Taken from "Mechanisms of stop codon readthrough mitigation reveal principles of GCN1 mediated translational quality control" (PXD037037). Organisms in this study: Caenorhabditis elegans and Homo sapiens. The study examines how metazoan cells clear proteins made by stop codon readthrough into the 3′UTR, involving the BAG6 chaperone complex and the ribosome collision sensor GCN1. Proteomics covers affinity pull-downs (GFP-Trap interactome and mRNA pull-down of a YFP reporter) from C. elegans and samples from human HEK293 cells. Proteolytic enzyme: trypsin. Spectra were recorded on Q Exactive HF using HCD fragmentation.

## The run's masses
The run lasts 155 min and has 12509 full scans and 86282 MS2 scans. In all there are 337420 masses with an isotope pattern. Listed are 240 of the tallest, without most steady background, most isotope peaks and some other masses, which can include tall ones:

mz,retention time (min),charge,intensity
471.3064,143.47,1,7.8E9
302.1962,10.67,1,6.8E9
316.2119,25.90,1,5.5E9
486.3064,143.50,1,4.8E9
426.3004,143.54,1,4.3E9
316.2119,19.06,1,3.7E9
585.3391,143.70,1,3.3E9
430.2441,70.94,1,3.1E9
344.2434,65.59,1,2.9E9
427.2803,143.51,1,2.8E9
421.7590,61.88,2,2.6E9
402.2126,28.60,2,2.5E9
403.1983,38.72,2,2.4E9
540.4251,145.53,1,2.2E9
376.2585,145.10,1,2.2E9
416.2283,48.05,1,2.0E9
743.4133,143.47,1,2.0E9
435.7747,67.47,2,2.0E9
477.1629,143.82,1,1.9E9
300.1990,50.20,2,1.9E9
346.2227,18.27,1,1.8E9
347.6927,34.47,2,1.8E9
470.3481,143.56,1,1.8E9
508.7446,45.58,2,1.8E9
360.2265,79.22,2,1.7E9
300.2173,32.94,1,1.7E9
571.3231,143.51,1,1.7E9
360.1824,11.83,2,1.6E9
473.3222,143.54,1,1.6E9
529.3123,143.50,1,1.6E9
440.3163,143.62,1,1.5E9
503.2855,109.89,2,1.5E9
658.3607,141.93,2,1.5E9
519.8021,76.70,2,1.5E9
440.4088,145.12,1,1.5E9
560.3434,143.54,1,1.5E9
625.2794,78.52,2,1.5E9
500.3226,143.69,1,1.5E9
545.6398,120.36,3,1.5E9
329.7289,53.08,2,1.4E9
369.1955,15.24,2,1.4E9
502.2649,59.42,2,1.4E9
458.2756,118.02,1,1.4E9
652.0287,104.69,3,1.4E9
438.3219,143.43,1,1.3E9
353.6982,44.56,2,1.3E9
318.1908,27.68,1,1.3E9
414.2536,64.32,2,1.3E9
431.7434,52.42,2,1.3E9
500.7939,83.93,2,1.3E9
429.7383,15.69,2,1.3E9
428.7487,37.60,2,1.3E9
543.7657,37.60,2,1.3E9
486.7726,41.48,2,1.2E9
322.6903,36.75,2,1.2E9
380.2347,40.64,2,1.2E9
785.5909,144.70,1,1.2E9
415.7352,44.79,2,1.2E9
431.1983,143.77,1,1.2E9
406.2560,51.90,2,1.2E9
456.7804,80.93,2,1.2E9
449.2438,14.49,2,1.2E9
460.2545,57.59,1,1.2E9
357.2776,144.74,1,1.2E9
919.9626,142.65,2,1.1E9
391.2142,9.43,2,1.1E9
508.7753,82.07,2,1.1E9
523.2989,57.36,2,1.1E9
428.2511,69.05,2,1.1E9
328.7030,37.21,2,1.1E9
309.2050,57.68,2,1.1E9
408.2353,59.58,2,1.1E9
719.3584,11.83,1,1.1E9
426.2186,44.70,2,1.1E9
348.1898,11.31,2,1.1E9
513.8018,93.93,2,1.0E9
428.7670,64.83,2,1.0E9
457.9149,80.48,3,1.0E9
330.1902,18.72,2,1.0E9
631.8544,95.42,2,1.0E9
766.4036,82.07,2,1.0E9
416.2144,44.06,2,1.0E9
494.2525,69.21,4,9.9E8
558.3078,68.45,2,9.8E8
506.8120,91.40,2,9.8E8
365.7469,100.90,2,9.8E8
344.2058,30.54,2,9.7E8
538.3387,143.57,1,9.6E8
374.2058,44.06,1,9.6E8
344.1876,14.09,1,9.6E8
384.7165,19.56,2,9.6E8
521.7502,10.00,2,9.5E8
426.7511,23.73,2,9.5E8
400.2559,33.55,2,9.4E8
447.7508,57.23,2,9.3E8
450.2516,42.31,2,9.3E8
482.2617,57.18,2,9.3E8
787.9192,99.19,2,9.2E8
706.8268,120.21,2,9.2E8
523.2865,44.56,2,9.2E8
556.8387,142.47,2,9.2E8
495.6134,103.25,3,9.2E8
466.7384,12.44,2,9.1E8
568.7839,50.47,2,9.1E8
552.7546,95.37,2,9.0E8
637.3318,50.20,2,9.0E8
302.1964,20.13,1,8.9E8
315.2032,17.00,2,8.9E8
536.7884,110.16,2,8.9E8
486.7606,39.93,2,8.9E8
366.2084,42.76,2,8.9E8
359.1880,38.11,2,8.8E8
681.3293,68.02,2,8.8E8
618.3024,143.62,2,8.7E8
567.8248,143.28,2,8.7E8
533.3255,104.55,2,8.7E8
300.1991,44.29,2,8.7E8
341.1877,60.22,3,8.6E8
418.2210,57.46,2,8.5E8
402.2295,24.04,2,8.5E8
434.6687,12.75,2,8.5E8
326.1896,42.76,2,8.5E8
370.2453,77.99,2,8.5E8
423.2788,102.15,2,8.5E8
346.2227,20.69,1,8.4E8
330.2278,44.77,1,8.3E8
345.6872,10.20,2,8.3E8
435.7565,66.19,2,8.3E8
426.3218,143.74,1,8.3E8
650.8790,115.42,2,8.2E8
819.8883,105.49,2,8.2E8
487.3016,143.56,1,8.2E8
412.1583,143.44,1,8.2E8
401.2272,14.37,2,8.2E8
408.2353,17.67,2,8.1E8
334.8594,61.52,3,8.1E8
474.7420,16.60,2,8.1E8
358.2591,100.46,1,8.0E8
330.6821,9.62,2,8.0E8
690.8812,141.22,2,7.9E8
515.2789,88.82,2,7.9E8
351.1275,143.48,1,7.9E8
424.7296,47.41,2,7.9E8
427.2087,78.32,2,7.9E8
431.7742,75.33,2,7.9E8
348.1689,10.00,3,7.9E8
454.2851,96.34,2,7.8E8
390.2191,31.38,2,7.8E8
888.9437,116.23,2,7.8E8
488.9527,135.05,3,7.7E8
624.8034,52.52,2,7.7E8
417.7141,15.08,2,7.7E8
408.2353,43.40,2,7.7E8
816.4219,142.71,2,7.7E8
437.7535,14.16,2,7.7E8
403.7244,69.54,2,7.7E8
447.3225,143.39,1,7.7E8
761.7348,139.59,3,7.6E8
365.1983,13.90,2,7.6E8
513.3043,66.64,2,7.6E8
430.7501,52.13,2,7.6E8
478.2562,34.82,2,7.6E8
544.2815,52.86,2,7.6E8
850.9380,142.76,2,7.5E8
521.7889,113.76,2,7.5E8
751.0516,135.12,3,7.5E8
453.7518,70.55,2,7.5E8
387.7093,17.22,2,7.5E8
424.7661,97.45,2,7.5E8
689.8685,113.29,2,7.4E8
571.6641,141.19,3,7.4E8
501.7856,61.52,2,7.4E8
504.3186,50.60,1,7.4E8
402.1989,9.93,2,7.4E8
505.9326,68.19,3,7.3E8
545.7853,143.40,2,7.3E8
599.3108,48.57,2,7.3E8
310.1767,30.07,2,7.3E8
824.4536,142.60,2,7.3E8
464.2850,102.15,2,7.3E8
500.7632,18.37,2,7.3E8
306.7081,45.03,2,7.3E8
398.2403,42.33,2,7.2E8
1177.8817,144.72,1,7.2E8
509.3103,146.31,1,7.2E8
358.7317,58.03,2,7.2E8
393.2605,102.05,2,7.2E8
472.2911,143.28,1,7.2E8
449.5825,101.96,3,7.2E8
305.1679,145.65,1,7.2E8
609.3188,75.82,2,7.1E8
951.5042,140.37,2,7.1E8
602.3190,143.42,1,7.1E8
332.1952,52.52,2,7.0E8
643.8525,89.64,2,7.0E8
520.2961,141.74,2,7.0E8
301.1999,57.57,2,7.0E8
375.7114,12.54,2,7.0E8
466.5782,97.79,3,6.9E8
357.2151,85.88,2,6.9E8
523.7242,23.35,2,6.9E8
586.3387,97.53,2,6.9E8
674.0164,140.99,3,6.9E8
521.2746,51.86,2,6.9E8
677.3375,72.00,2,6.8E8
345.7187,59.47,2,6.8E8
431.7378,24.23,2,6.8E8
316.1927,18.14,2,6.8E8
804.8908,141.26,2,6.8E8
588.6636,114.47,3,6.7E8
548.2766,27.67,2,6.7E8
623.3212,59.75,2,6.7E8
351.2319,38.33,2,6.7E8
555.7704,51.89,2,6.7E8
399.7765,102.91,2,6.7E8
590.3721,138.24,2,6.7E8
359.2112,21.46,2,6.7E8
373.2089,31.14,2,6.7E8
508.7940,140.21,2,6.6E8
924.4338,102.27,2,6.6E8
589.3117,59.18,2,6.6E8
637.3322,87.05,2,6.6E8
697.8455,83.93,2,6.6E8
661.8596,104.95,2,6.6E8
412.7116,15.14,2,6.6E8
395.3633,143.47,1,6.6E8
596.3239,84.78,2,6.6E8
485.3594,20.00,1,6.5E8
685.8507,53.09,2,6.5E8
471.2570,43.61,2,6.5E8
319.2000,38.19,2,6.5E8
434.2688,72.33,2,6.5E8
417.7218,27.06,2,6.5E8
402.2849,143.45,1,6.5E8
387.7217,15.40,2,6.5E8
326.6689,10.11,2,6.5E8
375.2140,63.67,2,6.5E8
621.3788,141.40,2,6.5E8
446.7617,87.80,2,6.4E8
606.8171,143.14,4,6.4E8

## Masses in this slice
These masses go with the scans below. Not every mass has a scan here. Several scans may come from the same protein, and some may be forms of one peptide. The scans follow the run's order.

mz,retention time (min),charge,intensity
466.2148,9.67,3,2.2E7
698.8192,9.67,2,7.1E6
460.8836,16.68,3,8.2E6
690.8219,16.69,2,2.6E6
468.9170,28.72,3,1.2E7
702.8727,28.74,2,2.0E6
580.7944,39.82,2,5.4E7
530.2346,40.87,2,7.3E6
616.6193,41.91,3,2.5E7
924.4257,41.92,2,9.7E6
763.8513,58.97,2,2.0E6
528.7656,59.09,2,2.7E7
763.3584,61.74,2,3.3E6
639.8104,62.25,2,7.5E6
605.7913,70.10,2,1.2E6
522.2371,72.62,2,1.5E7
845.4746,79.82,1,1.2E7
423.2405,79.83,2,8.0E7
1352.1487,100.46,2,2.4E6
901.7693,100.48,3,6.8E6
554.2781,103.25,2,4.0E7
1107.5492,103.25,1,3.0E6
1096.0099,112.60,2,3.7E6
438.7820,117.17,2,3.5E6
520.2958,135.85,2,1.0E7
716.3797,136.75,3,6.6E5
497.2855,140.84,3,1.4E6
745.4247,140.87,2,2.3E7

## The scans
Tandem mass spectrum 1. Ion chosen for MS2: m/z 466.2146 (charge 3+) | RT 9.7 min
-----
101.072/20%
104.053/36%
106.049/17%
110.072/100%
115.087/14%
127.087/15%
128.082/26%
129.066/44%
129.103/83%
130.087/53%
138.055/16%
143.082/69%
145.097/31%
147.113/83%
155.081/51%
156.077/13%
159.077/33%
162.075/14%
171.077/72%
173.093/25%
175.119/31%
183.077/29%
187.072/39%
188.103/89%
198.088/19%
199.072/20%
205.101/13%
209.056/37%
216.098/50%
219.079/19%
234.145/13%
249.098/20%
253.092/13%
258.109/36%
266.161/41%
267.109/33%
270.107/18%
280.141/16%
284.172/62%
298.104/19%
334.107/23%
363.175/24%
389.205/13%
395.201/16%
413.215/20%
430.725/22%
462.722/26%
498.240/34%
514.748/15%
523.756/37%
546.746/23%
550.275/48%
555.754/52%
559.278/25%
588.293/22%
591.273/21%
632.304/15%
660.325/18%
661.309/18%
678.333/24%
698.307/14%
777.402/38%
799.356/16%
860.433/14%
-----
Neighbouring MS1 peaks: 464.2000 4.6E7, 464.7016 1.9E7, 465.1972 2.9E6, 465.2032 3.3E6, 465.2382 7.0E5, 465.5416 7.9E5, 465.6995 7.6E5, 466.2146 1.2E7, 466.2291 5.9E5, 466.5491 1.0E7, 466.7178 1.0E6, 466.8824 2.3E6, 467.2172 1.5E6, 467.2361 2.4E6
Plausible peptides:
  NTADAM(ox)VQHEHK (0.99)
From: ATPase family AAA domain-containing protein 3 (atad-3, Q20748)
Fragment ions: 101.072 (Imm-Q); 104.053 (Imm-M); 110.072 (Imm-H); 129.103 (y1-H2O); 130.087 (y1-NH3); 145.097 (int. TA-CO); 147.113 (y1); 155.081 (int. TA-H2O); 159.077 (int. AD-CO); 173.093 (int. TA); 187.072 (int. AD); 188.103 (a2); 198.088 (b2-H2O); 199.072 (b2-NH3); 216.098 (b2); 219.079 (int. AM(ox)); 249.098 (int. HE-H2O); 258.109 (int. ADA); 266.161 (y2-H2O); 267.109 (int. HE); 270.107 (b3-NH3); 284.172 (y2); 334.107 (int. DAM(ox)); 389.205 (y6 2+); 395.201 (y3-H2O); 413.215 (y3); 430.725 (y7-CH4SO 2+); 462.722 (y7 2+); 498.240 (y8 2+); 523.756 (y9-CH4SO 2+); 546.746 (y9-H2O 2+); 550.275 (y4); 555.754 (y9 2+); 559.278 (y10-CH4SO 2+); 591.273 (y10 2+); 660.325 (y5-H2O); 661.309 (y5-NH3); 678.333 (y5); 777.402 (y6); 860.433 (y7-CH4SO)

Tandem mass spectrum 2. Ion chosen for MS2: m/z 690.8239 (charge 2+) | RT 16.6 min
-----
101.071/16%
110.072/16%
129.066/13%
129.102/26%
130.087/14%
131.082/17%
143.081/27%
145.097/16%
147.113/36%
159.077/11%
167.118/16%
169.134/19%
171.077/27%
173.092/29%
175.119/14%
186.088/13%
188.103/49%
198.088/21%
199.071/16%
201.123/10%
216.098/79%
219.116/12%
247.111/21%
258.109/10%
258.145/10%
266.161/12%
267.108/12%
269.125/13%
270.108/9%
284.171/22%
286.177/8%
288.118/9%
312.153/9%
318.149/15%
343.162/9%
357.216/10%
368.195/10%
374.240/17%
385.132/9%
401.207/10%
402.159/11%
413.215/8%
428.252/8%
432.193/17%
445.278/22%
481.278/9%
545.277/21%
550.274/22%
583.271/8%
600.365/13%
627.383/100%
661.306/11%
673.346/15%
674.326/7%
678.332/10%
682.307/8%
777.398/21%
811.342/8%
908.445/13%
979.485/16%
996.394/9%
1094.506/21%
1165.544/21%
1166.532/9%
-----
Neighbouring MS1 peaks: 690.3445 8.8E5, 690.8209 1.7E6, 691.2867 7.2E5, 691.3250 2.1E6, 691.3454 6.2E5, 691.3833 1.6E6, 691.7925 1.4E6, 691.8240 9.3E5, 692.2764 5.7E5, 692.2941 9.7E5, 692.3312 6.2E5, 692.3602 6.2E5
Against scan 1, the neutral mass is about 15.99 Da lighter. Shared peaks include scan 1's b2, y1, y2, y3, y4, y5 and y6. Shifted by that mass, divided by the ion's charge: that scan's y10 2+ to 583.271.
Plausible peptides:
  NTADAMVQHEHK (0.99)
From: ATPase family AAA domain-containing protein 3 (atad-3, Q20748)
Fragment ions: 101.071 (Imm-Q); 110.072 (Imm-H); 129.102 (y1-H2O); 130.087 (y1-NH3); 145.097 (int. TA-CO); 147.113 (y1); 173.092 (int. TA); 188.103 (a2); 198.088 (b2-H2O); 199.071 (b2-NH3); 216.098 (b2); 258.109 (int. ADA); 266.161 (y2-H2O); 267.108 (int. HE); 269.125 (b3-H2O); 270.108 (b3-NH3); 284.171 (y2); 288.118 (int. TAD); 385.132 (b4-NH3); 402.159 (b4); 413.215 (y3); 550.274 (y4); 583.271 (y10 2+); 661.306 (y5-NH3); 678.332 (y5); 682.307 (prec-NH3 2+); 777.398 (y6); 908.445 (y7); 979.485 (y8); 1094.506 (y9); 1165.544 (y10)

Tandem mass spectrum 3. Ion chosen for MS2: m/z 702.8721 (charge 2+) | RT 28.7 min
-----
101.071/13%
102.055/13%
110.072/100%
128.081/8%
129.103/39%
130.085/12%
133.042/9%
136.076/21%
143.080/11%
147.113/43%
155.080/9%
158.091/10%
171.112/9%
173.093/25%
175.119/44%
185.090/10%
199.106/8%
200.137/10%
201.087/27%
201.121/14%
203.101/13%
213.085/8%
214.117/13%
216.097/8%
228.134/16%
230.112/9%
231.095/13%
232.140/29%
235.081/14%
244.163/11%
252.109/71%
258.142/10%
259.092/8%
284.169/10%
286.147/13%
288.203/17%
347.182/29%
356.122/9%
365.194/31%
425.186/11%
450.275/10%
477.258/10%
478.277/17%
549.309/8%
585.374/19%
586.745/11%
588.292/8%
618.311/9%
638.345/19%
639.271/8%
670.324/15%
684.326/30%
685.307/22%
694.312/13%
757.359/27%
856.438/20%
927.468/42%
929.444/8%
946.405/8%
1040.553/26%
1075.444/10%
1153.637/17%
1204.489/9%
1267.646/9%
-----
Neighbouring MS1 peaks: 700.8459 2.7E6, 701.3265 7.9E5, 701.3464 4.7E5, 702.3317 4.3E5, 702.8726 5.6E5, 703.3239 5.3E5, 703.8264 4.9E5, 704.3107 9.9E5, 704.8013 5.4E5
Plausible peptides:
  HNLIAVSGGGASGHK (0.99)
From: Probable calcium-binding mitochondrial carrier K02F3.2 (K02F3.2, Q21153)
Fragment ions: 110.072 (Imm-H); 129.103 (y1-H2O); 130.085 (y1-NH3); 147.113 (y1); 171.112 (int. AV); 200.137 (int. NL-CO); 216.097 (int. GAS); 228.134 (int. NL); 235.081 (b2-NH3); 252.109 (b2); 284.169 (y2); 347.182 (b3-H2O); 365.194 (b3); 478.277 (b4); 549.309 (b5); 670.324 (y8); 757.359 (y9); 856.438 (y10); 927.468 (y11); 1040.553 (y12); 1153.637 (y13)

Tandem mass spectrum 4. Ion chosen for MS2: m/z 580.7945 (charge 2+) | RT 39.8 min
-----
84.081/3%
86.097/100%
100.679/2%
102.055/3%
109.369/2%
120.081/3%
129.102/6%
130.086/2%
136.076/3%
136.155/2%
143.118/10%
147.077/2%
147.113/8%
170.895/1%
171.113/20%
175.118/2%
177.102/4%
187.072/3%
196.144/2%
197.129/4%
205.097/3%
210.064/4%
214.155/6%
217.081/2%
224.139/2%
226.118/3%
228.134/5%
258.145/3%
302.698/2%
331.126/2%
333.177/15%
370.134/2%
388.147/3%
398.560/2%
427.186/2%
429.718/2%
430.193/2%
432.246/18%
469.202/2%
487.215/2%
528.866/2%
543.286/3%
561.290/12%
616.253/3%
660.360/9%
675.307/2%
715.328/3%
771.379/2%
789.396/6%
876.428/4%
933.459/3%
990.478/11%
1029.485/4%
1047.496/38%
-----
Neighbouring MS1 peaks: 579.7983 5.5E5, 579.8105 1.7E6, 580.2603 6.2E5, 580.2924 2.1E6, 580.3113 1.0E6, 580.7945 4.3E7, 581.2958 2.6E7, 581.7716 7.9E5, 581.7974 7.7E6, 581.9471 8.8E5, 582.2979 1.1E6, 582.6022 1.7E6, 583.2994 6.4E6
Plausible peptides:
  IGGGSEVEVGEK (0.99)
From: Chaperonin homolog Hsp-60, mitochondrial (hsp-60, P50140)
Fragment ions: 84.081 (Imm-K-NH3); 86.097 (Imm-L/I); 102.055 (Imm-E); 129.102 (y1-H2O); 130.086 (y1-NH3); 143.118 (a2); 147.113 (y1); 171.113 (b2); 187.072 (int. GE); 217.081 (int. SE); 228.134 (b3); 258.145 (y2-H2O); 331.126 (int. GGSE); 333.177 (y3); 429.718 (y8-H2O 2+); 432.246 (y4); 543.286 (y5-H2O); 561.290 (y5); 660.360 (y6); 771.379 (y7-H2O); 789.396 (y7); 876.428 (y8); 933.459 (y9); 990.478 (y10); 1029.485 (y11-H2O); 1047.496 (y11)

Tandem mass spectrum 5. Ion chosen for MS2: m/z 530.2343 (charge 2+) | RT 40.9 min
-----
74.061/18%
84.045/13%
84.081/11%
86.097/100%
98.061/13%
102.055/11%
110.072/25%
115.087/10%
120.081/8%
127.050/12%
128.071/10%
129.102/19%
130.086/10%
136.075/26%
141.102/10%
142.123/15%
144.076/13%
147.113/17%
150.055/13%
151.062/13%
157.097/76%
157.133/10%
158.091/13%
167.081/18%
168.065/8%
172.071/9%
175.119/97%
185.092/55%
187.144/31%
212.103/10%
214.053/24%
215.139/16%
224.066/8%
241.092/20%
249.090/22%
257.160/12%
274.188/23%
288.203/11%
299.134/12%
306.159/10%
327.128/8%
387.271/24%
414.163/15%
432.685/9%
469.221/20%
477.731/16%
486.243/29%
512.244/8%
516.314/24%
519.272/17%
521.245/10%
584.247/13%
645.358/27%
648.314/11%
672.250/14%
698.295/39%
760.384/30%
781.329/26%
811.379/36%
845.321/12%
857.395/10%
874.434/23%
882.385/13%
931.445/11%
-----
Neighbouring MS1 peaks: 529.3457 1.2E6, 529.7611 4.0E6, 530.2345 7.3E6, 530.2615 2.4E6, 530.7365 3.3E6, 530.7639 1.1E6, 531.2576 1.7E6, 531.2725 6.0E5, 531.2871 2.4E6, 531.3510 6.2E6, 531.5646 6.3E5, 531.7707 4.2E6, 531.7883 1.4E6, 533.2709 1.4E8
Plausible peptides:
  LTM(ox)NDYMR (0.99)
From: Probable calcium-binding mitochondrial carrier K02F3.2 (K02F3.2, Q21153)
Fragment ions: 74.061 (Imm-T); 86.097 (Imm-L/I); 136.075 (Imm-Y); 158.091 (y1-NH3); 175.119 (y1); 187.144 (a2); 215.139 (b2); 306.159 (y2); 414.163 (y6-H2O 2+); 469.221 (y3); 584.247 (y4); 698.295 (y5); 781.329 (y6-CH4SO); 845.321 (y6)

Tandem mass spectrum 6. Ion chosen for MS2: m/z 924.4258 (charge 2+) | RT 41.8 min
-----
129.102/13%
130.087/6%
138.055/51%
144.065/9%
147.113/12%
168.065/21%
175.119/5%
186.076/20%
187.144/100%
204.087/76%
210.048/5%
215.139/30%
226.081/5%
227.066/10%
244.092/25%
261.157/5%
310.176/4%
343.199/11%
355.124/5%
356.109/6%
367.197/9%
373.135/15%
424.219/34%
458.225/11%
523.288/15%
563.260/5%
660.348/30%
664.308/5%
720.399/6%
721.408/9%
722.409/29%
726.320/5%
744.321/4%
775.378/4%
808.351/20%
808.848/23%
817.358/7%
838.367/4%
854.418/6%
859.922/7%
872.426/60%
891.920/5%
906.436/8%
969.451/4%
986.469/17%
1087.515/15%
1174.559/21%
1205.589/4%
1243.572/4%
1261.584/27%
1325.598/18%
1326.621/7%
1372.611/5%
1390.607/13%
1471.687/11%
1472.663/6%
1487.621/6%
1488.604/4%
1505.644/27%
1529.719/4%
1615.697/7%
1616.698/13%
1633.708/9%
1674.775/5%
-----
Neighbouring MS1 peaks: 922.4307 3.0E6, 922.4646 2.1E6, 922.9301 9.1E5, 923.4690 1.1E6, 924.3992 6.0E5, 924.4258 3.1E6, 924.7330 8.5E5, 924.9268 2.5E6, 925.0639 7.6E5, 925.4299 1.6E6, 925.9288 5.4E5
Plausible peptides:
  TIQDESSTNPDHVGGYK (0.99)
From: Probable calcium-binding mitochondrial carrier K02F3.2 (K02F3.2, Q21153)
Fragment ions: 129.102 (y1-H2O); 130.087 (y1-NH3); 147.113 (y1); 187.144 (a2); 215.139 (b2); 244.092 (int. QD); 310.176 (y2); 343.199 (b3); 355.124 (int. QDE-H2O); 367.197 (y3); 373.135 (int. QDE); 424.219 (y4); 458.225 (b4); 523.288 (y5); 563.260 (int. PDHVGG); 660.348 (y6); 744.321 (y14-H2O 2+); 775.378 (y7); 808.351 (y15-H2O 2+); 808.848 (y15-NH3 2+); 817.358 (y15 2+); 854.418 (y8-H2O); 872.426 (y8); 969.451 (y9-NH3); 986.469 (y9); 1087.515 (y10); 1174.559 (y11); 1243.572 (y12-H2O); 1261.584 (y12); 1372.611 (y13-H2O); 1505.644 (y14); 1615.697 (y15-H2O); 1616.698 (y15-NH3); 1633.708 (y15)

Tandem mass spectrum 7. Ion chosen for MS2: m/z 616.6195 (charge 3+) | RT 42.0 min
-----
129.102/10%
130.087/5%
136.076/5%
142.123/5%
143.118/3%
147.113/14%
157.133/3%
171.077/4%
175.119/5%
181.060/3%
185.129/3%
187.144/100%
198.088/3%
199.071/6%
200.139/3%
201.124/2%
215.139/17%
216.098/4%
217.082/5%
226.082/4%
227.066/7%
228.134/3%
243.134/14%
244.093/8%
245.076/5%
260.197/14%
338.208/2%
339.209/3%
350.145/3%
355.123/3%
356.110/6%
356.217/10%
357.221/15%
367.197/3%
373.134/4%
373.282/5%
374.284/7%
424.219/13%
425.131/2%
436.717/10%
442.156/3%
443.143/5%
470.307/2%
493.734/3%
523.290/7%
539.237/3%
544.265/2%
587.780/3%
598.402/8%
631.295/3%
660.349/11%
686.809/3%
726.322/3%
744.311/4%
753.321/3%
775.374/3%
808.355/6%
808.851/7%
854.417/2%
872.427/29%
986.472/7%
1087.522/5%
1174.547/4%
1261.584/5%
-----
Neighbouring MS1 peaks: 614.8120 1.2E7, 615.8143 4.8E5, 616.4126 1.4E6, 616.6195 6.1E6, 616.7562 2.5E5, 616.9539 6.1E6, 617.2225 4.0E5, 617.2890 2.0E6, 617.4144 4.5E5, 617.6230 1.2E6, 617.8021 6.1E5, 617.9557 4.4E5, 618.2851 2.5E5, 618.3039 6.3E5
Same neutral mass as scan 6, at another charge and at about the same time. The peaks in common include scan 6's y5, y6, y7, y8, y9, y10, y11 and y12.
Plausible peptides:
  TIQDESSTNPDHVGGYK (0.99)
From: Probable calcium-binding mitochondrial carrier K02F3.2 (K02F3.2, Q21153)
Fragment ions: 129.102 (y1-H2O); 130.087 (y1-NH3); 136.076 (Imm-Y); 147.113 (y1); 187.144 (a2); 198.088 (int. TN-H2O); 199.071 (int. ES-H2O); 215.139 (b2); 216.098 (int. TN); 217.082 (int. ES); 227.066 (int. DE-H2O); 244.093 (int. QD); 245.076 (int. DE); 350.145 (int. PDH); 355.123 (int. QDE-H2O); 367.197 (y3); 373.134 (int. QDE); 424.219 (y4); 436.717 (y8 2+); 493.734 (y9 2+); 523.290 (y5); 544.265 (y10 2+); 587.780 (y11 2+); 631.295 (y12 2+); 660.349 (y6); 686.809 (y13-H2O 2+); 744.311 (b7-NH3); 753.321 (y14 2+); 775.374 (y7); 808.355 (y15-H2O 2+); 808.851 (y15-NH3 2+); 854.417 (y8-H2O); 872.427 (y8); 986.472 (y9); 1087.522 (y10); 1174.547 (y11); 1261.584 (y12)

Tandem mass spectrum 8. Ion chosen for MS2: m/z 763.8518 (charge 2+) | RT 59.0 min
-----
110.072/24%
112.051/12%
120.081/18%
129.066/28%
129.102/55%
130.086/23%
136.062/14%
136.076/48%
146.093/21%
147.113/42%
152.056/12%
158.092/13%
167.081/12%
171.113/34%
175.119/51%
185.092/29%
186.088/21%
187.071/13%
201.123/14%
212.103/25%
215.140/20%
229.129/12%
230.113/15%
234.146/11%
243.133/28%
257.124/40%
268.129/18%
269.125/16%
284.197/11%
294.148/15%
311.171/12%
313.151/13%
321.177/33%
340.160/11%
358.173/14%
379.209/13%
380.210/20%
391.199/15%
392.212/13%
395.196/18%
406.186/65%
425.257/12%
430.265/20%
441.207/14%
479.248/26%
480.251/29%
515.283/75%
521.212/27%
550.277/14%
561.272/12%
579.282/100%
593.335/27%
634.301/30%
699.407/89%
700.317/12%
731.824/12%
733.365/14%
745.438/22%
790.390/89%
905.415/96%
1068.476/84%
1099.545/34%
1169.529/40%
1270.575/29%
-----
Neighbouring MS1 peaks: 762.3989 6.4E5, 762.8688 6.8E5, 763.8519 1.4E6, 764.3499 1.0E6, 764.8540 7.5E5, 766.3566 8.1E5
Plausible peptides:
  AGQTTYN(deam)GVIDC(cam)AR (0.99)
From: Probable calcium-binding mitochondrial carrier K02F3.2 (K02F3.2, Q21153)
Fragment ions: 129.066 (b2); 136.076 (Imm-Y); 158.092 (y1-NH3); 175.119 (y1); 229.129 (a3); 257.124 (b3); 340.160 (b4-H2O); 358.173 (b4); 406.186 (y3); 441.207 (b5-H2O); 521.212 (y4); 634.301 (y5); 733.365 (y6); 790.390 (y7); 905.415 (y8); 1068.476 (y9); 1169.529 (y10); 1270.575 (y11)

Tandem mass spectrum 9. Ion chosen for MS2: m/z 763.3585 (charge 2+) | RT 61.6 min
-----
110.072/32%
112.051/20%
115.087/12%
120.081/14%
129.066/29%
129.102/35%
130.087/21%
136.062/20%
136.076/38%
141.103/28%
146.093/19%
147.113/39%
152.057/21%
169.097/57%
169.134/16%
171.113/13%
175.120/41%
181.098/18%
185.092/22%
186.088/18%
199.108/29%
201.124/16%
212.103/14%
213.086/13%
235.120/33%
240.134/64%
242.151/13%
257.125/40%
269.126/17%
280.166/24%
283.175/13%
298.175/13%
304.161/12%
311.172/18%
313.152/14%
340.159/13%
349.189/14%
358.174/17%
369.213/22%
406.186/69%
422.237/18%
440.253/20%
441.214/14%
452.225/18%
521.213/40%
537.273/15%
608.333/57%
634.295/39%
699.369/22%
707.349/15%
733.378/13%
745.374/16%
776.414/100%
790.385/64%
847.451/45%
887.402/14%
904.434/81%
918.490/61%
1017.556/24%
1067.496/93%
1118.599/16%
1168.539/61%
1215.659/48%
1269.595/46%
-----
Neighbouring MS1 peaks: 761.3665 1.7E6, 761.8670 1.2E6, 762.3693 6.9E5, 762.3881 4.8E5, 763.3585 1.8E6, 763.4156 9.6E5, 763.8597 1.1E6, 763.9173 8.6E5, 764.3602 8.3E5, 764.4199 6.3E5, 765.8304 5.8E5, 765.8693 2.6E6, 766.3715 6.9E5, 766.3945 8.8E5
Compared with scan 8, the neutral mass is about 0.99 Da lighter. Shared peaks include scan 8's b3, b4, y1, y3, y4, y5, y6 and y7. Moved by the same mass: that scan's y8 to 904.434, y9 to 1067.496, y10 to 1168.539, y11 to 1269.595.
Plausible peptides:
  AGQTTYNGVIDC(cam)AR (0.99)
From: Probable calcium-binding mitochondrial carrier K02F3.2 (K02F3.2, Q21153)
Fragment ions: 129.066 (b2); 136.076 (Imm-Y); 175.120 (y1); 257.125 (b3); 340.159 (b4-H2O); 358.174 (b4); 406.186 (y3); 441.214 (b5-H2O); 521.213 (y4); 634.295 (y5); 733.378 (y6); 790.385 (y7); 887.402 (y8-NH3); 904.434 (y8); 1067.496 (y9); 1168.539 (y10); 1269.595 (y11)
Probable co-eluting peptide: AAPAPTVAAPASSSVTK (2+, m/z 763.42): 147.113 (y1); 240.134 (b3); 311.172 (b4); 776.414 (y8); 847.451 (y9); 918.490 (y10); 1017.556 (y11); 1215.659 (y13)

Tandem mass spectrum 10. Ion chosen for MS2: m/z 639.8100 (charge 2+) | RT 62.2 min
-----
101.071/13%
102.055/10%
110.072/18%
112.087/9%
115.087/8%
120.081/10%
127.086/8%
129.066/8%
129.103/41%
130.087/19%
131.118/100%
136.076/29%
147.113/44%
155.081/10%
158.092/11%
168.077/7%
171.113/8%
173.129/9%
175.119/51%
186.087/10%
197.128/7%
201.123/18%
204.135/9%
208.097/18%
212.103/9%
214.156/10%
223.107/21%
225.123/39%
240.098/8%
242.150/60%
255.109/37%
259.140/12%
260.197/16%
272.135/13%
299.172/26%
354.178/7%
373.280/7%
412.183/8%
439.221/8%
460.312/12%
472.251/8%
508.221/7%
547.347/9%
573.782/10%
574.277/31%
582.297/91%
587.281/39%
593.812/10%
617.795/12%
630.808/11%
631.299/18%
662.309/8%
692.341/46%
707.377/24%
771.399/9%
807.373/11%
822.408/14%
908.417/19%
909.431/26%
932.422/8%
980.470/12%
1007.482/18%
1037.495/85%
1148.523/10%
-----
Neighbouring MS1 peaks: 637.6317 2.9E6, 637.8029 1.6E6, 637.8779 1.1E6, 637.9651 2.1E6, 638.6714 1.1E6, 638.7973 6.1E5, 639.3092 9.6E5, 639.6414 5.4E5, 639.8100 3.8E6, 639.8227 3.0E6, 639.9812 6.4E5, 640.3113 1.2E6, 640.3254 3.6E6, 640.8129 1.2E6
Plausible peptides: no reliable match

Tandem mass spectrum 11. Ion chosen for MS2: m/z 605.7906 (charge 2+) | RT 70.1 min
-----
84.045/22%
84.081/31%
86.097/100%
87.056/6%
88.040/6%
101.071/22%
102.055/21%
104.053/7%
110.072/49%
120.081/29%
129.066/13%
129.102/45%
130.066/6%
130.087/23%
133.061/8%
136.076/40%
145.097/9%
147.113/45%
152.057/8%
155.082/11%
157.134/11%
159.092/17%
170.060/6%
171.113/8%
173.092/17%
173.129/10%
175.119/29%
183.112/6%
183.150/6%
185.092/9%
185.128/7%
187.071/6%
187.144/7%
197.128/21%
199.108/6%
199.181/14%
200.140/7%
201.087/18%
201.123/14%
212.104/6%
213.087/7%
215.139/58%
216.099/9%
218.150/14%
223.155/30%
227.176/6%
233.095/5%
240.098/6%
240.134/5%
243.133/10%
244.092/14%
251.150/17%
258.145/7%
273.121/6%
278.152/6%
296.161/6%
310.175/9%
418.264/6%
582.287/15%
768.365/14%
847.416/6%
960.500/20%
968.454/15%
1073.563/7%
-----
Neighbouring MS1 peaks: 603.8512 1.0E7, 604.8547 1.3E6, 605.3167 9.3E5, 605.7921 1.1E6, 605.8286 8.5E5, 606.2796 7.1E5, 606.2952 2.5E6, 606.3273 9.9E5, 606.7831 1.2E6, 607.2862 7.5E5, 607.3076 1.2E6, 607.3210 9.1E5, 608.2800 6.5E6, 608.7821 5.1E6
Plausible peptides:
  EIAEWGNTYK (0.99)
From: Spondin-1 (spon-1, Q19305)
Fragment ions: 84.045 (Imm-E-H2O); 84.081 (Imm-K-NH3); 86.097 (Imm-L/I); 87.056 (Imm-N); 102.055 (a1); 129.102 (y1-H2O); 130.087 (y1-NH3); 136.076 (Imm-Y); 147.113 (y1); 159.092 (Imm-W); 215.139 (a2); 243.133 (b2); 273.121 (int. GNT); 296.161 (b3-H2O); 310.175 (y2); 582.287 (y5); 768.365 (y6)

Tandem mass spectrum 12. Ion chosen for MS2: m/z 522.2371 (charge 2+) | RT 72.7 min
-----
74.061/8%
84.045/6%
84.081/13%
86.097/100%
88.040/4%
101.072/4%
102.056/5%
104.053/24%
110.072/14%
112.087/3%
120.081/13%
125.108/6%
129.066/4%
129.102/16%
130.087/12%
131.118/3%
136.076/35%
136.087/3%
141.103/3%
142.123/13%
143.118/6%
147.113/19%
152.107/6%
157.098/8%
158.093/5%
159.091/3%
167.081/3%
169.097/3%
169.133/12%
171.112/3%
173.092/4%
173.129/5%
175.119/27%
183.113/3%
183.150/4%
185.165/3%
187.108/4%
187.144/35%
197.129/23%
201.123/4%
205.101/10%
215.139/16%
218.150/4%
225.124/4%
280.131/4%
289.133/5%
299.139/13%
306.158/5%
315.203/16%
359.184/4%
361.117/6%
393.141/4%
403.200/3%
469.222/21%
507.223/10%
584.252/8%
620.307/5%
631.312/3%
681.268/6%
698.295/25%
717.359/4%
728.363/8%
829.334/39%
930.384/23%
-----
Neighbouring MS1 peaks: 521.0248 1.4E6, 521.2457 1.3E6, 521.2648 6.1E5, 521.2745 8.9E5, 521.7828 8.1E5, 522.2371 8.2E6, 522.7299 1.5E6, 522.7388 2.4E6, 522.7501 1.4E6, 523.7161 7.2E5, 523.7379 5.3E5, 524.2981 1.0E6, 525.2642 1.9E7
Relative to scan 5, the neutral mass is about 15.99 Da lighter. Shared peaks include scan 5's b2, y1, y2, y3, y4 and y5. Moved by the same mass: that scan's y6 to 829.334.
Plausible peptides:
  LTMNDYMR (0.99)
From: Probable calcium-binding mitochondrial carrier K02F3.2 (K02F3.2, Q21153)
Fragment ions: 74.061 (Imm-T); 86.097 (Imm-L/I); 88.040 (Imm-D); 104.053 (Imm-M); 112.087 (Imm-R-NH3); 136.076 (Imm-Y); 158.093 (y1-NH3); 175.119 (y1); 187.144 (a2); 197.129 (b2-H2O); 215.139 (b2); 289.133 (y2-NH3); 306.158 (y2); 361.117 (int. MND); 393.141 (int. NDY); 469.222 (y3); 584.252 (y4); 681.268 (y5-NH3); 698.295 (y5); 829.334 (y6); 930.384 (y7)

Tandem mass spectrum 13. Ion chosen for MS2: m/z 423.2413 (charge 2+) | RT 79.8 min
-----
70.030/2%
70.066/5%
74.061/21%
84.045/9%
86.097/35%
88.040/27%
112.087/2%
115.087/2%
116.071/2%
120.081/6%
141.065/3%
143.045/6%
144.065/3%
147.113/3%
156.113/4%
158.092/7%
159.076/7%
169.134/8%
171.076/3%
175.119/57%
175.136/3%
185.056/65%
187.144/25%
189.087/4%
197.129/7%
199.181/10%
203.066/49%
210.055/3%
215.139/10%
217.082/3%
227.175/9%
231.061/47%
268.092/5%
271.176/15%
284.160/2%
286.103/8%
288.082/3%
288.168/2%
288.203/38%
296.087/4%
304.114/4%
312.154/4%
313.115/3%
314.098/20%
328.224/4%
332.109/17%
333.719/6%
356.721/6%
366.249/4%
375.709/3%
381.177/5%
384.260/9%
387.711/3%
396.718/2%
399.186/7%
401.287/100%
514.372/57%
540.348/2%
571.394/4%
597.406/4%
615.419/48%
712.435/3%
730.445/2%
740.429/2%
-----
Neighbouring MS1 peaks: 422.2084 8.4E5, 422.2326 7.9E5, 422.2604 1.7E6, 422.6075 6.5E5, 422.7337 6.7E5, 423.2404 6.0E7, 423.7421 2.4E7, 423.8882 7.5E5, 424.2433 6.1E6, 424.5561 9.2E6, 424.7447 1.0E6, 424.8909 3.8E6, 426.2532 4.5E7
Plausible peptides:
  DDTLLLR (0.99)
From: Chaperonin homolog Hsp-60, mitochondrial (hsp-60, P50140)
Fragment ions: 74.061 (Imm-T); 86.097 (Imm-L/I); 88.040 (a1); 112.087 (Imm-R-NH3); 158.092 (y1-NH3); 175.119 (y1); 187.144 (int. TL-CO); 189.087 (int. DT-CO); 197.129 (int. TL-H2O); 199.181 (int. LL-CO); 203.066 (a2); 215.139 (int. TL); 217.082 (int. DT); 227.175 (int. LL); 231.061 (b2); 271.176 (y2-NH3); 288.203 (y2); 304.114 (a3); 314.098 (b3-H2O); 328.224 (int. TLL); 332.109 (b3); 356.721 (y6-H2O 2+); 384.260 (y3-NH3); 401.287 (y3); 514.372 (y4); 597.406 (y5-H2O); 615.419 (y5); 712.435 (y6-H2O); 730.445 (y6)

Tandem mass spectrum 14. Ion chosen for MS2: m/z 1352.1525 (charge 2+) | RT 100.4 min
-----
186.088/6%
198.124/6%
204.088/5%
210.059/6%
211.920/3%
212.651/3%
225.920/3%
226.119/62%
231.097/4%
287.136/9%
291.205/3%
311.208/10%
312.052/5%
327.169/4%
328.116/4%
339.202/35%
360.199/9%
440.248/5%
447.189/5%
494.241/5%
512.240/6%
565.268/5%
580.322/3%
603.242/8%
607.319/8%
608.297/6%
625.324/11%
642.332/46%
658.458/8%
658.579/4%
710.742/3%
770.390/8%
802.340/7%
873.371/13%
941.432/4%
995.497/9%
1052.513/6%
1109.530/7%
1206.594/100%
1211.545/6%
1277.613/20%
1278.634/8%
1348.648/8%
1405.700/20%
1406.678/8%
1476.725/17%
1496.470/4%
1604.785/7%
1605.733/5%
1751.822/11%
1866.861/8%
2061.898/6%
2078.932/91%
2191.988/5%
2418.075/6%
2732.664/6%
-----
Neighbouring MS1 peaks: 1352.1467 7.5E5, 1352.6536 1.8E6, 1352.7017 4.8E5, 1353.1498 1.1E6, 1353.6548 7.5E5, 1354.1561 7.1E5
Plausible peptides:
  NATPQIPDDFQAGAAPGGPQQPGQGQR (0.99)
From: ATPase family AAA domain-containing protein 3 (atad-3, Q20748)
Fragment ions: 186.088 (b2); 198.124 (int. PQ-CO); 226.119 (int. PQ); 287.136 (b3); 339.202 (int. PQI); 360.199 (y3); 440.248 (int. TPQI); 494.241 (b5-H2O); 512.240 (b5); 565.268 (int. PGGPQQ); 603.242 (int. PDDFQ); 607.319 (b6-H2O); 608.297 (b6-NH3); 625.324 (b6); 642.332 (y6); 770.390 (y7); 995.497 (y9); 1052.513 (y10); 1109.530 (y11); 1206.594 (y12); 1277.613 (y13); 1348.648 (y14); 1405.700 (y15); 1476.725 (y16); 1604.785 (y17); 1866.861 (y19); 2061.898 (y21-NH3); 2078.932 (y21)

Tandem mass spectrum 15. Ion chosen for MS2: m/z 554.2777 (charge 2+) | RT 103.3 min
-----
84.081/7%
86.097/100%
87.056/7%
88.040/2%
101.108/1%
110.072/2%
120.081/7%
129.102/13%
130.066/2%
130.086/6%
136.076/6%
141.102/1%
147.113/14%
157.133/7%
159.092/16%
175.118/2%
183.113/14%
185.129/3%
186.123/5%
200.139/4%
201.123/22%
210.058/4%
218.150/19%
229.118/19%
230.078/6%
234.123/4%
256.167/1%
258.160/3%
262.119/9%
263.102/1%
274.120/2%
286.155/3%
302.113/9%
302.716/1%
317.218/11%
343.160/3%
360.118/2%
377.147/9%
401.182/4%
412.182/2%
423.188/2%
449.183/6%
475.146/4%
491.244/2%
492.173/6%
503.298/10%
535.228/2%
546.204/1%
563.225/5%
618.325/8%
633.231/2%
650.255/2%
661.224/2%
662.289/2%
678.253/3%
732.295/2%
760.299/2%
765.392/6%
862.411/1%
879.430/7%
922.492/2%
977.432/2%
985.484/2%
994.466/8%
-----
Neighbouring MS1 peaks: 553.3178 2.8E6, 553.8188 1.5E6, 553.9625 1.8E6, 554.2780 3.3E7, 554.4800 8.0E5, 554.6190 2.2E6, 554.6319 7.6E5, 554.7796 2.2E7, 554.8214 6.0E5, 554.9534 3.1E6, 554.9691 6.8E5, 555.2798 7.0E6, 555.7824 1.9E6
Plausible peptides:
  LDNFDWVAK (0.99)
From: ATPase family AAA domain-containing protein 3 (atad-3, Q20748)
Fragment ions: 84.081 (Imm-K-NH3); 86.097 (Imm-L/I); 87.056 (Imm-N); 88.040 (Imm-D); 101.108 (Imm-K); 120.081 (Imm-F); 129.102 (y1-H2O); 130.086 (y1-NH3); 147.113 (y1); 159.092 (Imm-W); 200.139 (y2-H2O); 201.123 (a2); 218.150 (y2); 229.118 (b2); 230.078 (int. DN); 234.123 (int. NF-CO); 258.160 (int. WV-CO); 262.119 (int. NF); 263.102 (int. FD); 274.120 (int. DW-CO); 286.155 (int. WV); 302.113 (int. DW); 317.218 (y3); 343.160 (b3); 377.147 (int. DNF); 401.182 (int. DWV); 449.183 (int. FDW); 492.173 (int. DNFD); 503.298 (y4); 563.225 (int. NFDW); 618.325 (y5); 765.392 (y6); 862.411 (y7-NH3); 879.430 (y7); 977.432 (y8-NH3); 994.466 (y8)

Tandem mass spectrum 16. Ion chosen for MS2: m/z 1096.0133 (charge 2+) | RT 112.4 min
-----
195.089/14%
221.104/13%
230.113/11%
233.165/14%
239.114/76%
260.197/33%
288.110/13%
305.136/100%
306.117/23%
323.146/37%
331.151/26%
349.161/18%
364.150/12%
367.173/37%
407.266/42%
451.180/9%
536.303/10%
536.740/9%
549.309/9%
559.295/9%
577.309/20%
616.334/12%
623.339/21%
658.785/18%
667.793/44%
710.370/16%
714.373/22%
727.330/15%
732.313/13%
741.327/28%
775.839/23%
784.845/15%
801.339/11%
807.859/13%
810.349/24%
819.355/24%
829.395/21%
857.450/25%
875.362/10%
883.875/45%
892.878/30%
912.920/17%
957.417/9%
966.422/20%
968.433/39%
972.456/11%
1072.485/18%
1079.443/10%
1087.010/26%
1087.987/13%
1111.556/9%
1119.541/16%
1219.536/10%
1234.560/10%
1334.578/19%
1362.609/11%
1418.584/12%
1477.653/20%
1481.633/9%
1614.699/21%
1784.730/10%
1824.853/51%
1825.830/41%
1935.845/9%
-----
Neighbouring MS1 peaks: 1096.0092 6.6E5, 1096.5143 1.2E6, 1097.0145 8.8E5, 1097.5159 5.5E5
Plausible peptides:
  HTQPLHDQDFDFSSEFIK (0.99)
From: Probable calcium-binding mitochondrial carrier K02F3.2 (K02F3.2, Q21153)
Fragment ions: 221.104 (b2-H2O); 230.113 (int. TQ); 239.114 (b2); 260.197 (y2); 349.161 (b3-H2O); 364.150 (int. SEF); 367.173 (b3); 407.266 (y3); 451.180 (int. FSSE); 536.303 (y4); 536.740 (b9 2+); 559.295 (b5-H2O); 577.309 (b5); 623.339 (y5); 658.785 (b11-H2O 2+); 667.793 (b11 2+); 710.370 (y6); 714.373 (b6); 732.313 (b12-H2O 2+); 741.327 (b12 2+); 775.839 (b13-H2O 2+); 784.845 (b13 2+); 807.859 (y13 2+); 819.355 (b14-H2O 2+); 829.395 (b7); 857.450 (y7); 883.875 (b15-H2O 2+); 892.878 (b15 2+); 912.920 (y15 2+); 957.417 (b16-H2O 2+); 966.422 (b16 2+); 968.433 (y16-NH3 2+); 972.456 (y8); 1072.485 (b9); 1087.010 (prec-H2O 2+); 1119.541 (y9); 1219.536 (b10); 1234.560 (y10); 1334.578 (b11); 1362.609 (y11); 1477.653 (y12); 1481.633 (b12); 1614.699 (y13); 1784.730 (b15); 1824.853 (y15); 1935.845 (y16-NH3)

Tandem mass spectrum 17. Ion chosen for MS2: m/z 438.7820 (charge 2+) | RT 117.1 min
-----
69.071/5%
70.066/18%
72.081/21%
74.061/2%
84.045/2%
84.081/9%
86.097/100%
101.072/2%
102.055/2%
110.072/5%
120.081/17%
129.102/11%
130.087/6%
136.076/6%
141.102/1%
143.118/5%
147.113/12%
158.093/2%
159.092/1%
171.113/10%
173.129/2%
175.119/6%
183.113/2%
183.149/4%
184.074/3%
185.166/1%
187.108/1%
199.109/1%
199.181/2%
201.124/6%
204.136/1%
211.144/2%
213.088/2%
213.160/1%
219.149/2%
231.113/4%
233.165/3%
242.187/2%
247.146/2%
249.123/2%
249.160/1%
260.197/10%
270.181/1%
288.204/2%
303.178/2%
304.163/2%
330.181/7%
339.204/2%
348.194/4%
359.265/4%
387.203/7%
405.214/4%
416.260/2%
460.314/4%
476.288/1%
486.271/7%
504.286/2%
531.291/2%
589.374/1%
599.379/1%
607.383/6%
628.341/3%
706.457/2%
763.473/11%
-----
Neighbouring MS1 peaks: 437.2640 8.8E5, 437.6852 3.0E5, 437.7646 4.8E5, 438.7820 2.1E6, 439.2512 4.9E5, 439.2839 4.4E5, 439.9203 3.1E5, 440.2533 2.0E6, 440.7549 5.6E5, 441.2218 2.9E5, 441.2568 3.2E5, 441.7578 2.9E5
Plausible peptides:
  IGVFTVLK (0.99)
From: Probable calcium-binding mitochondrial carrier K02F3.2 (K02F3.2, Q21153)
Fragment ions: 72.081 (Imm-V); 74.061 (Imm-T); 84.081 (Imm-K-NH3); 86.097 (Imm-L/I); 120.081 (Imm-F); 129.102 (y1-H2O); 130.087 (y1-NH3); 143.118 (a2); 147.113 (y1); 171.113 (b2); 173.129 (int. TV-CO); 183.113 (int. TV-H2O); 185.166 (int. VL-CO); 201.124 (int. TV); 213.160 (int. VL); 219.149 (int. VF-CO); 231.113 (int. FT-H2O); 242.187 (a3); 247.146 (int. VF); 249.123 (int. FT); 260.197 (y2); 270.181 (b3); 304.163 (int. GVF); 330.181 (int. VFT-H2O); 348.194 (int. VFT); 359.265 (y3); 405.214 (int. GVFT); 460.314 (y4); 589.374 (y5-H2O); 607.383 (y5); 763.473 (y7)

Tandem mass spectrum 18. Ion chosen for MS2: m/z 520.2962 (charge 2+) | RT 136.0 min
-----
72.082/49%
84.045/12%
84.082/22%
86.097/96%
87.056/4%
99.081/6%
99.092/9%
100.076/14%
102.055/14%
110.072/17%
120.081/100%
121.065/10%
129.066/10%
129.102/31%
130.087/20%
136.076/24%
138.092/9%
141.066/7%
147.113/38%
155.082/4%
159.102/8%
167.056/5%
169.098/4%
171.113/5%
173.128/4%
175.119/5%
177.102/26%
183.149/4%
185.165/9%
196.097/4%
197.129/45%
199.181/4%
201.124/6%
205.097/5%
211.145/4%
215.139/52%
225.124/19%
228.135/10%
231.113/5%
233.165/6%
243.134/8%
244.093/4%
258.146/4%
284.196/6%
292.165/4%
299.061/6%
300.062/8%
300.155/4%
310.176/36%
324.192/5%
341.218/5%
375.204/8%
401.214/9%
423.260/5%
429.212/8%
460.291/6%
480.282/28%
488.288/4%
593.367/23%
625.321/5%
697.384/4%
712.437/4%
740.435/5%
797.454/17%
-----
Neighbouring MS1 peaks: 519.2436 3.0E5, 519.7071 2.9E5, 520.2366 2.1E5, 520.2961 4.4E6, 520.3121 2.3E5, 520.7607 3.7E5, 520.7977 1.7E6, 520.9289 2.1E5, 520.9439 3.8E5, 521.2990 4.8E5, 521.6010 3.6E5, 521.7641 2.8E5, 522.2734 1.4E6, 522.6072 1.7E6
Plausible peptides:
  ELGFLGLYK (0.99)
From: Probable calcium-binding mitochondrial carrier K02F3.2 (K02F3.2, Q21153)
Fragment ions: 84.045 (Imm-E-H2O); 84.082 (Imm-K-NH3); 86.097 (Imm-L/I); 102.055 (a1); 120.081 (Imm-F); 129.102 (y1-H2O); 130.087 (y1-NH3); 136.076 (Imm-Y); 147.113 (y1); 171.113 (int. LG); 177.102 (int. GF-CO); 205.097 (int. GF); 215.139 (a2); 225.124 (b2-H2O); 243.134 (b2); 284.196 (int. LGL); 292.165 (y2-H2O); 300.155 (b3); 310.176 (y2); 375.204 (int. GFLG); 423.260 (y3); 429.212 (b4-H2O); 480.282 (y4); 593.367 (y5); 740.435 (y6); 797.454 (y7)

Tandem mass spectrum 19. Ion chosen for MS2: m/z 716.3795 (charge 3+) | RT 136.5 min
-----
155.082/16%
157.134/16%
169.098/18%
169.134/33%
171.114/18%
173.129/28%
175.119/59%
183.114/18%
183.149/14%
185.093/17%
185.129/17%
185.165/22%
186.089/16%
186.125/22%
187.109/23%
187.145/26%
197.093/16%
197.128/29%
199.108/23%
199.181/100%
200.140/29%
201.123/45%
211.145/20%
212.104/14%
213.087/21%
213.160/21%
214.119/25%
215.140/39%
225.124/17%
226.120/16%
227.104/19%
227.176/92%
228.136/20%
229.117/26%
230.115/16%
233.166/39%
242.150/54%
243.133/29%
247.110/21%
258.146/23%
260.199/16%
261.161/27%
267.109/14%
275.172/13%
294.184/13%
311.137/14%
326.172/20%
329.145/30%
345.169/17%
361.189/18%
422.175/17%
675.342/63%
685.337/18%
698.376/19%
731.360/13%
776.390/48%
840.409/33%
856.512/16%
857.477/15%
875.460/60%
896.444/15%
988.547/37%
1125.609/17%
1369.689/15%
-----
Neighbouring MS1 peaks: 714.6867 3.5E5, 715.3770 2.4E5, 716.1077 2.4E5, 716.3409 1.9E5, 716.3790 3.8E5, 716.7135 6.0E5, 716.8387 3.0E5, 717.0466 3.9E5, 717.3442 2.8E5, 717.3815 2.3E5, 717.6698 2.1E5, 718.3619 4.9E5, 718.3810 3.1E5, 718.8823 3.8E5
Plausible peptides:
  ILLQYFN(deam)EHIVTPATSGSR (0.95)
From: ATPase family AAA domain-containing protein 3 (atad-3, Q20748)
Fragment ions: 175.119 (y1); 199.181 (a2); 227.176 (b2); 675.342 (y7); 685.337 (y13 2+); 776.390 (y8); 840.409 (y15 2+); 875.460 (y9); 988.547 (y10); 1125.609 (y11); 1369.689 (y13)

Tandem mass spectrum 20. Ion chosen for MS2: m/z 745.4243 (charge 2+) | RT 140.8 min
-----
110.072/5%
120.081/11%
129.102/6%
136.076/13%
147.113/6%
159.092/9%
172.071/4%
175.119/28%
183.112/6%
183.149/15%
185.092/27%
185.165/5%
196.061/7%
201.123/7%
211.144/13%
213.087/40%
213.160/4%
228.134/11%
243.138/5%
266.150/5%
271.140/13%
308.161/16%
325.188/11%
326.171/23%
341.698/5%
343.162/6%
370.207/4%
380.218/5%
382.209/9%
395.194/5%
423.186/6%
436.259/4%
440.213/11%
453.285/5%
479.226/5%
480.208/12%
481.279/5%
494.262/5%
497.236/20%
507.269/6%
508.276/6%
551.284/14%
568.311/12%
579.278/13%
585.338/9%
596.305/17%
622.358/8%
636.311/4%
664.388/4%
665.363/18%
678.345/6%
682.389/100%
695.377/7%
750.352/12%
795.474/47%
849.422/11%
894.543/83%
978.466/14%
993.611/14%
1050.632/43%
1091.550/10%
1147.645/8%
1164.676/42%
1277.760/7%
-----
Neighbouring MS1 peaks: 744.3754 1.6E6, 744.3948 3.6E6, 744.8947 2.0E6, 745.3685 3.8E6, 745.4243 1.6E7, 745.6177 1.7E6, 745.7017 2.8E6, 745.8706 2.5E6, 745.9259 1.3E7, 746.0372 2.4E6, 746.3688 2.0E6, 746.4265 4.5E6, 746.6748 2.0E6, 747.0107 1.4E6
Plausible peptides:
  DPLNGVVLPPALER (0.99)
From: ATPase family AAA domain-containing protein 3 (atad-3, Q20748)
Fragment ions: 172.071 (int. NG); 175.119 (y1); 183.149 (int. PL-CO); 185.092 (a2); 185.165 (int. VL-CO); 211.144 (int. PL); 213.087 (b2); 213.160 (int. VL); 228.134 (int. LN); 266.150 (int. PPA); 271.140 (int. NGV); 308.161 (b3-H2O); 325.188 (int. PLN); 326.171 (b3); 370.207 (int. NGVV); 382.209 (int. PLNG); 423.186 (b4-NH3); 440.213 (b4); 479.226 (b5-H2O); 480.208 (b5-NH3); 481.279 (int. PLNGV); 497.236 (b5); 508.276 (int. PPALE); 568.311 (y5-NH3); 579.278 (b6-NH3); 585.338 (y5); 596.305 (b6); 665.363 (y6-NH3); 678.345 (b7-NH3); 682.389 (y6); 695.377 (b7); 795.474 (y7); 894.543 (y8); 993.611 (y9); 1050.632 (y10); 1147.645 (y11-NH3); 1164.676 (y11); 1277.760 (y12)
Probable co-eluting peptide: WNTENQLGTVIEVNEQFGR (3+, m/z 745.37): 507.269 (y4); 636.311 (y5); 750.352 (y6); 849.422 (y7); 978.466 (y8); 1091.550 (y9)

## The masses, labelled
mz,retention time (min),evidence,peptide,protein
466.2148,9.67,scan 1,NTADAM(ox)VQHEHK,atad-3
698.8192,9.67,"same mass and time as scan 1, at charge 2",NTADAM(ox)VQHEHK,atad-3
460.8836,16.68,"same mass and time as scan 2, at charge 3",NTADAMVQHEHK,atad-3
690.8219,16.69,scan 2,NTADAMVQHEHK,atad-3
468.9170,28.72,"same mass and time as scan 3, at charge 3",HNLIAVSGGGASGHK,K02F3.2
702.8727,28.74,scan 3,HNLIAVSGGGASGHK,K02F3.2
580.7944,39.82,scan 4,IGGGSEVEVGEK,hsp-60
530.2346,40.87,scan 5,LTM(ox)NDYMR,K02F3.2
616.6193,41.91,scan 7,TIQDESSTNPDHVGGYK,K02F3.2
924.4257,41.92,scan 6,TIQDESSTNPDHVGGYK,K02F3.2
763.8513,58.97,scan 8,AGQTTYN(deam)GVIDC(cam)AR,K02F3.2
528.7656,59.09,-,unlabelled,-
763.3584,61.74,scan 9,AGQTTYNGVIDC(cam)AR,K02F3.2
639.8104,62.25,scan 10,unlabelled,-
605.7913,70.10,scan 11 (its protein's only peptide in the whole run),EIAEWGNTYK,spon-1 (rests on one peptide)
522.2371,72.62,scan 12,LTMNDYMR,K02F3.2
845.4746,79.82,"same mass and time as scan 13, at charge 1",DDTLLLR,hsp-60
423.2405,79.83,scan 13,DDTLLLR,hsp-60
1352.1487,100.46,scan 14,NATPQIPDDFQAGAAPGGPQQPGQGQR,atad-3
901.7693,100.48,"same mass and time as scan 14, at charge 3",NATPQIPDDFQAGAAPGGPQQPGQGQR,atad-3
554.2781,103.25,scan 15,LDNFDWVAK,atad-3
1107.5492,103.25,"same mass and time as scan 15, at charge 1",LDNFDWVAK,atad-3
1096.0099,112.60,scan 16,HTQPLHDQDFDFSSEFIK,K02F3.2
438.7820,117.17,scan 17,IGVFTVLK,K02F3.2
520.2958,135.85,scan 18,ELGFLGLYK,K02F3.2
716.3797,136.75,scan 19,ILLQYFN(deam)EHIVTPATSGSR,atad-3
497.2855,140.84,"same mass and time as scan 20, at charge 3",DPLNGVVLPPALER,atad-3
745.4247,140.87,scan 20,DPLNGVVLPPALER,atad-3

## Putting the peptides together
- Scans 1, 2, 14, 15, 19 and 20: 5 peptides of ATPase family AAA domain-containing protein 3 (atad-3, Q20748). These scans cover residues 10-36, 310-323, 481-499, 505-513 and 556-567 of its 595 residues.
- Scans 3, 5, 6, 7, 8, 9, 12, 16, 17 and 18: 7 peptides of Probable calcium-binding mitochondrial carrier K02F3.2 (K02F3.2, Q21153). These scans cover residues 158-175, 241-255, 459-466, 518-534, 604-617 and 676-692 of its 716 residues.
- Scans 4 and 13: 2 peptides of Chaperonin homolog Hsp-60, mitochondrial (hsp-60, P50140). These scans cover residues 344-350 and 397-408 of its 568 residues.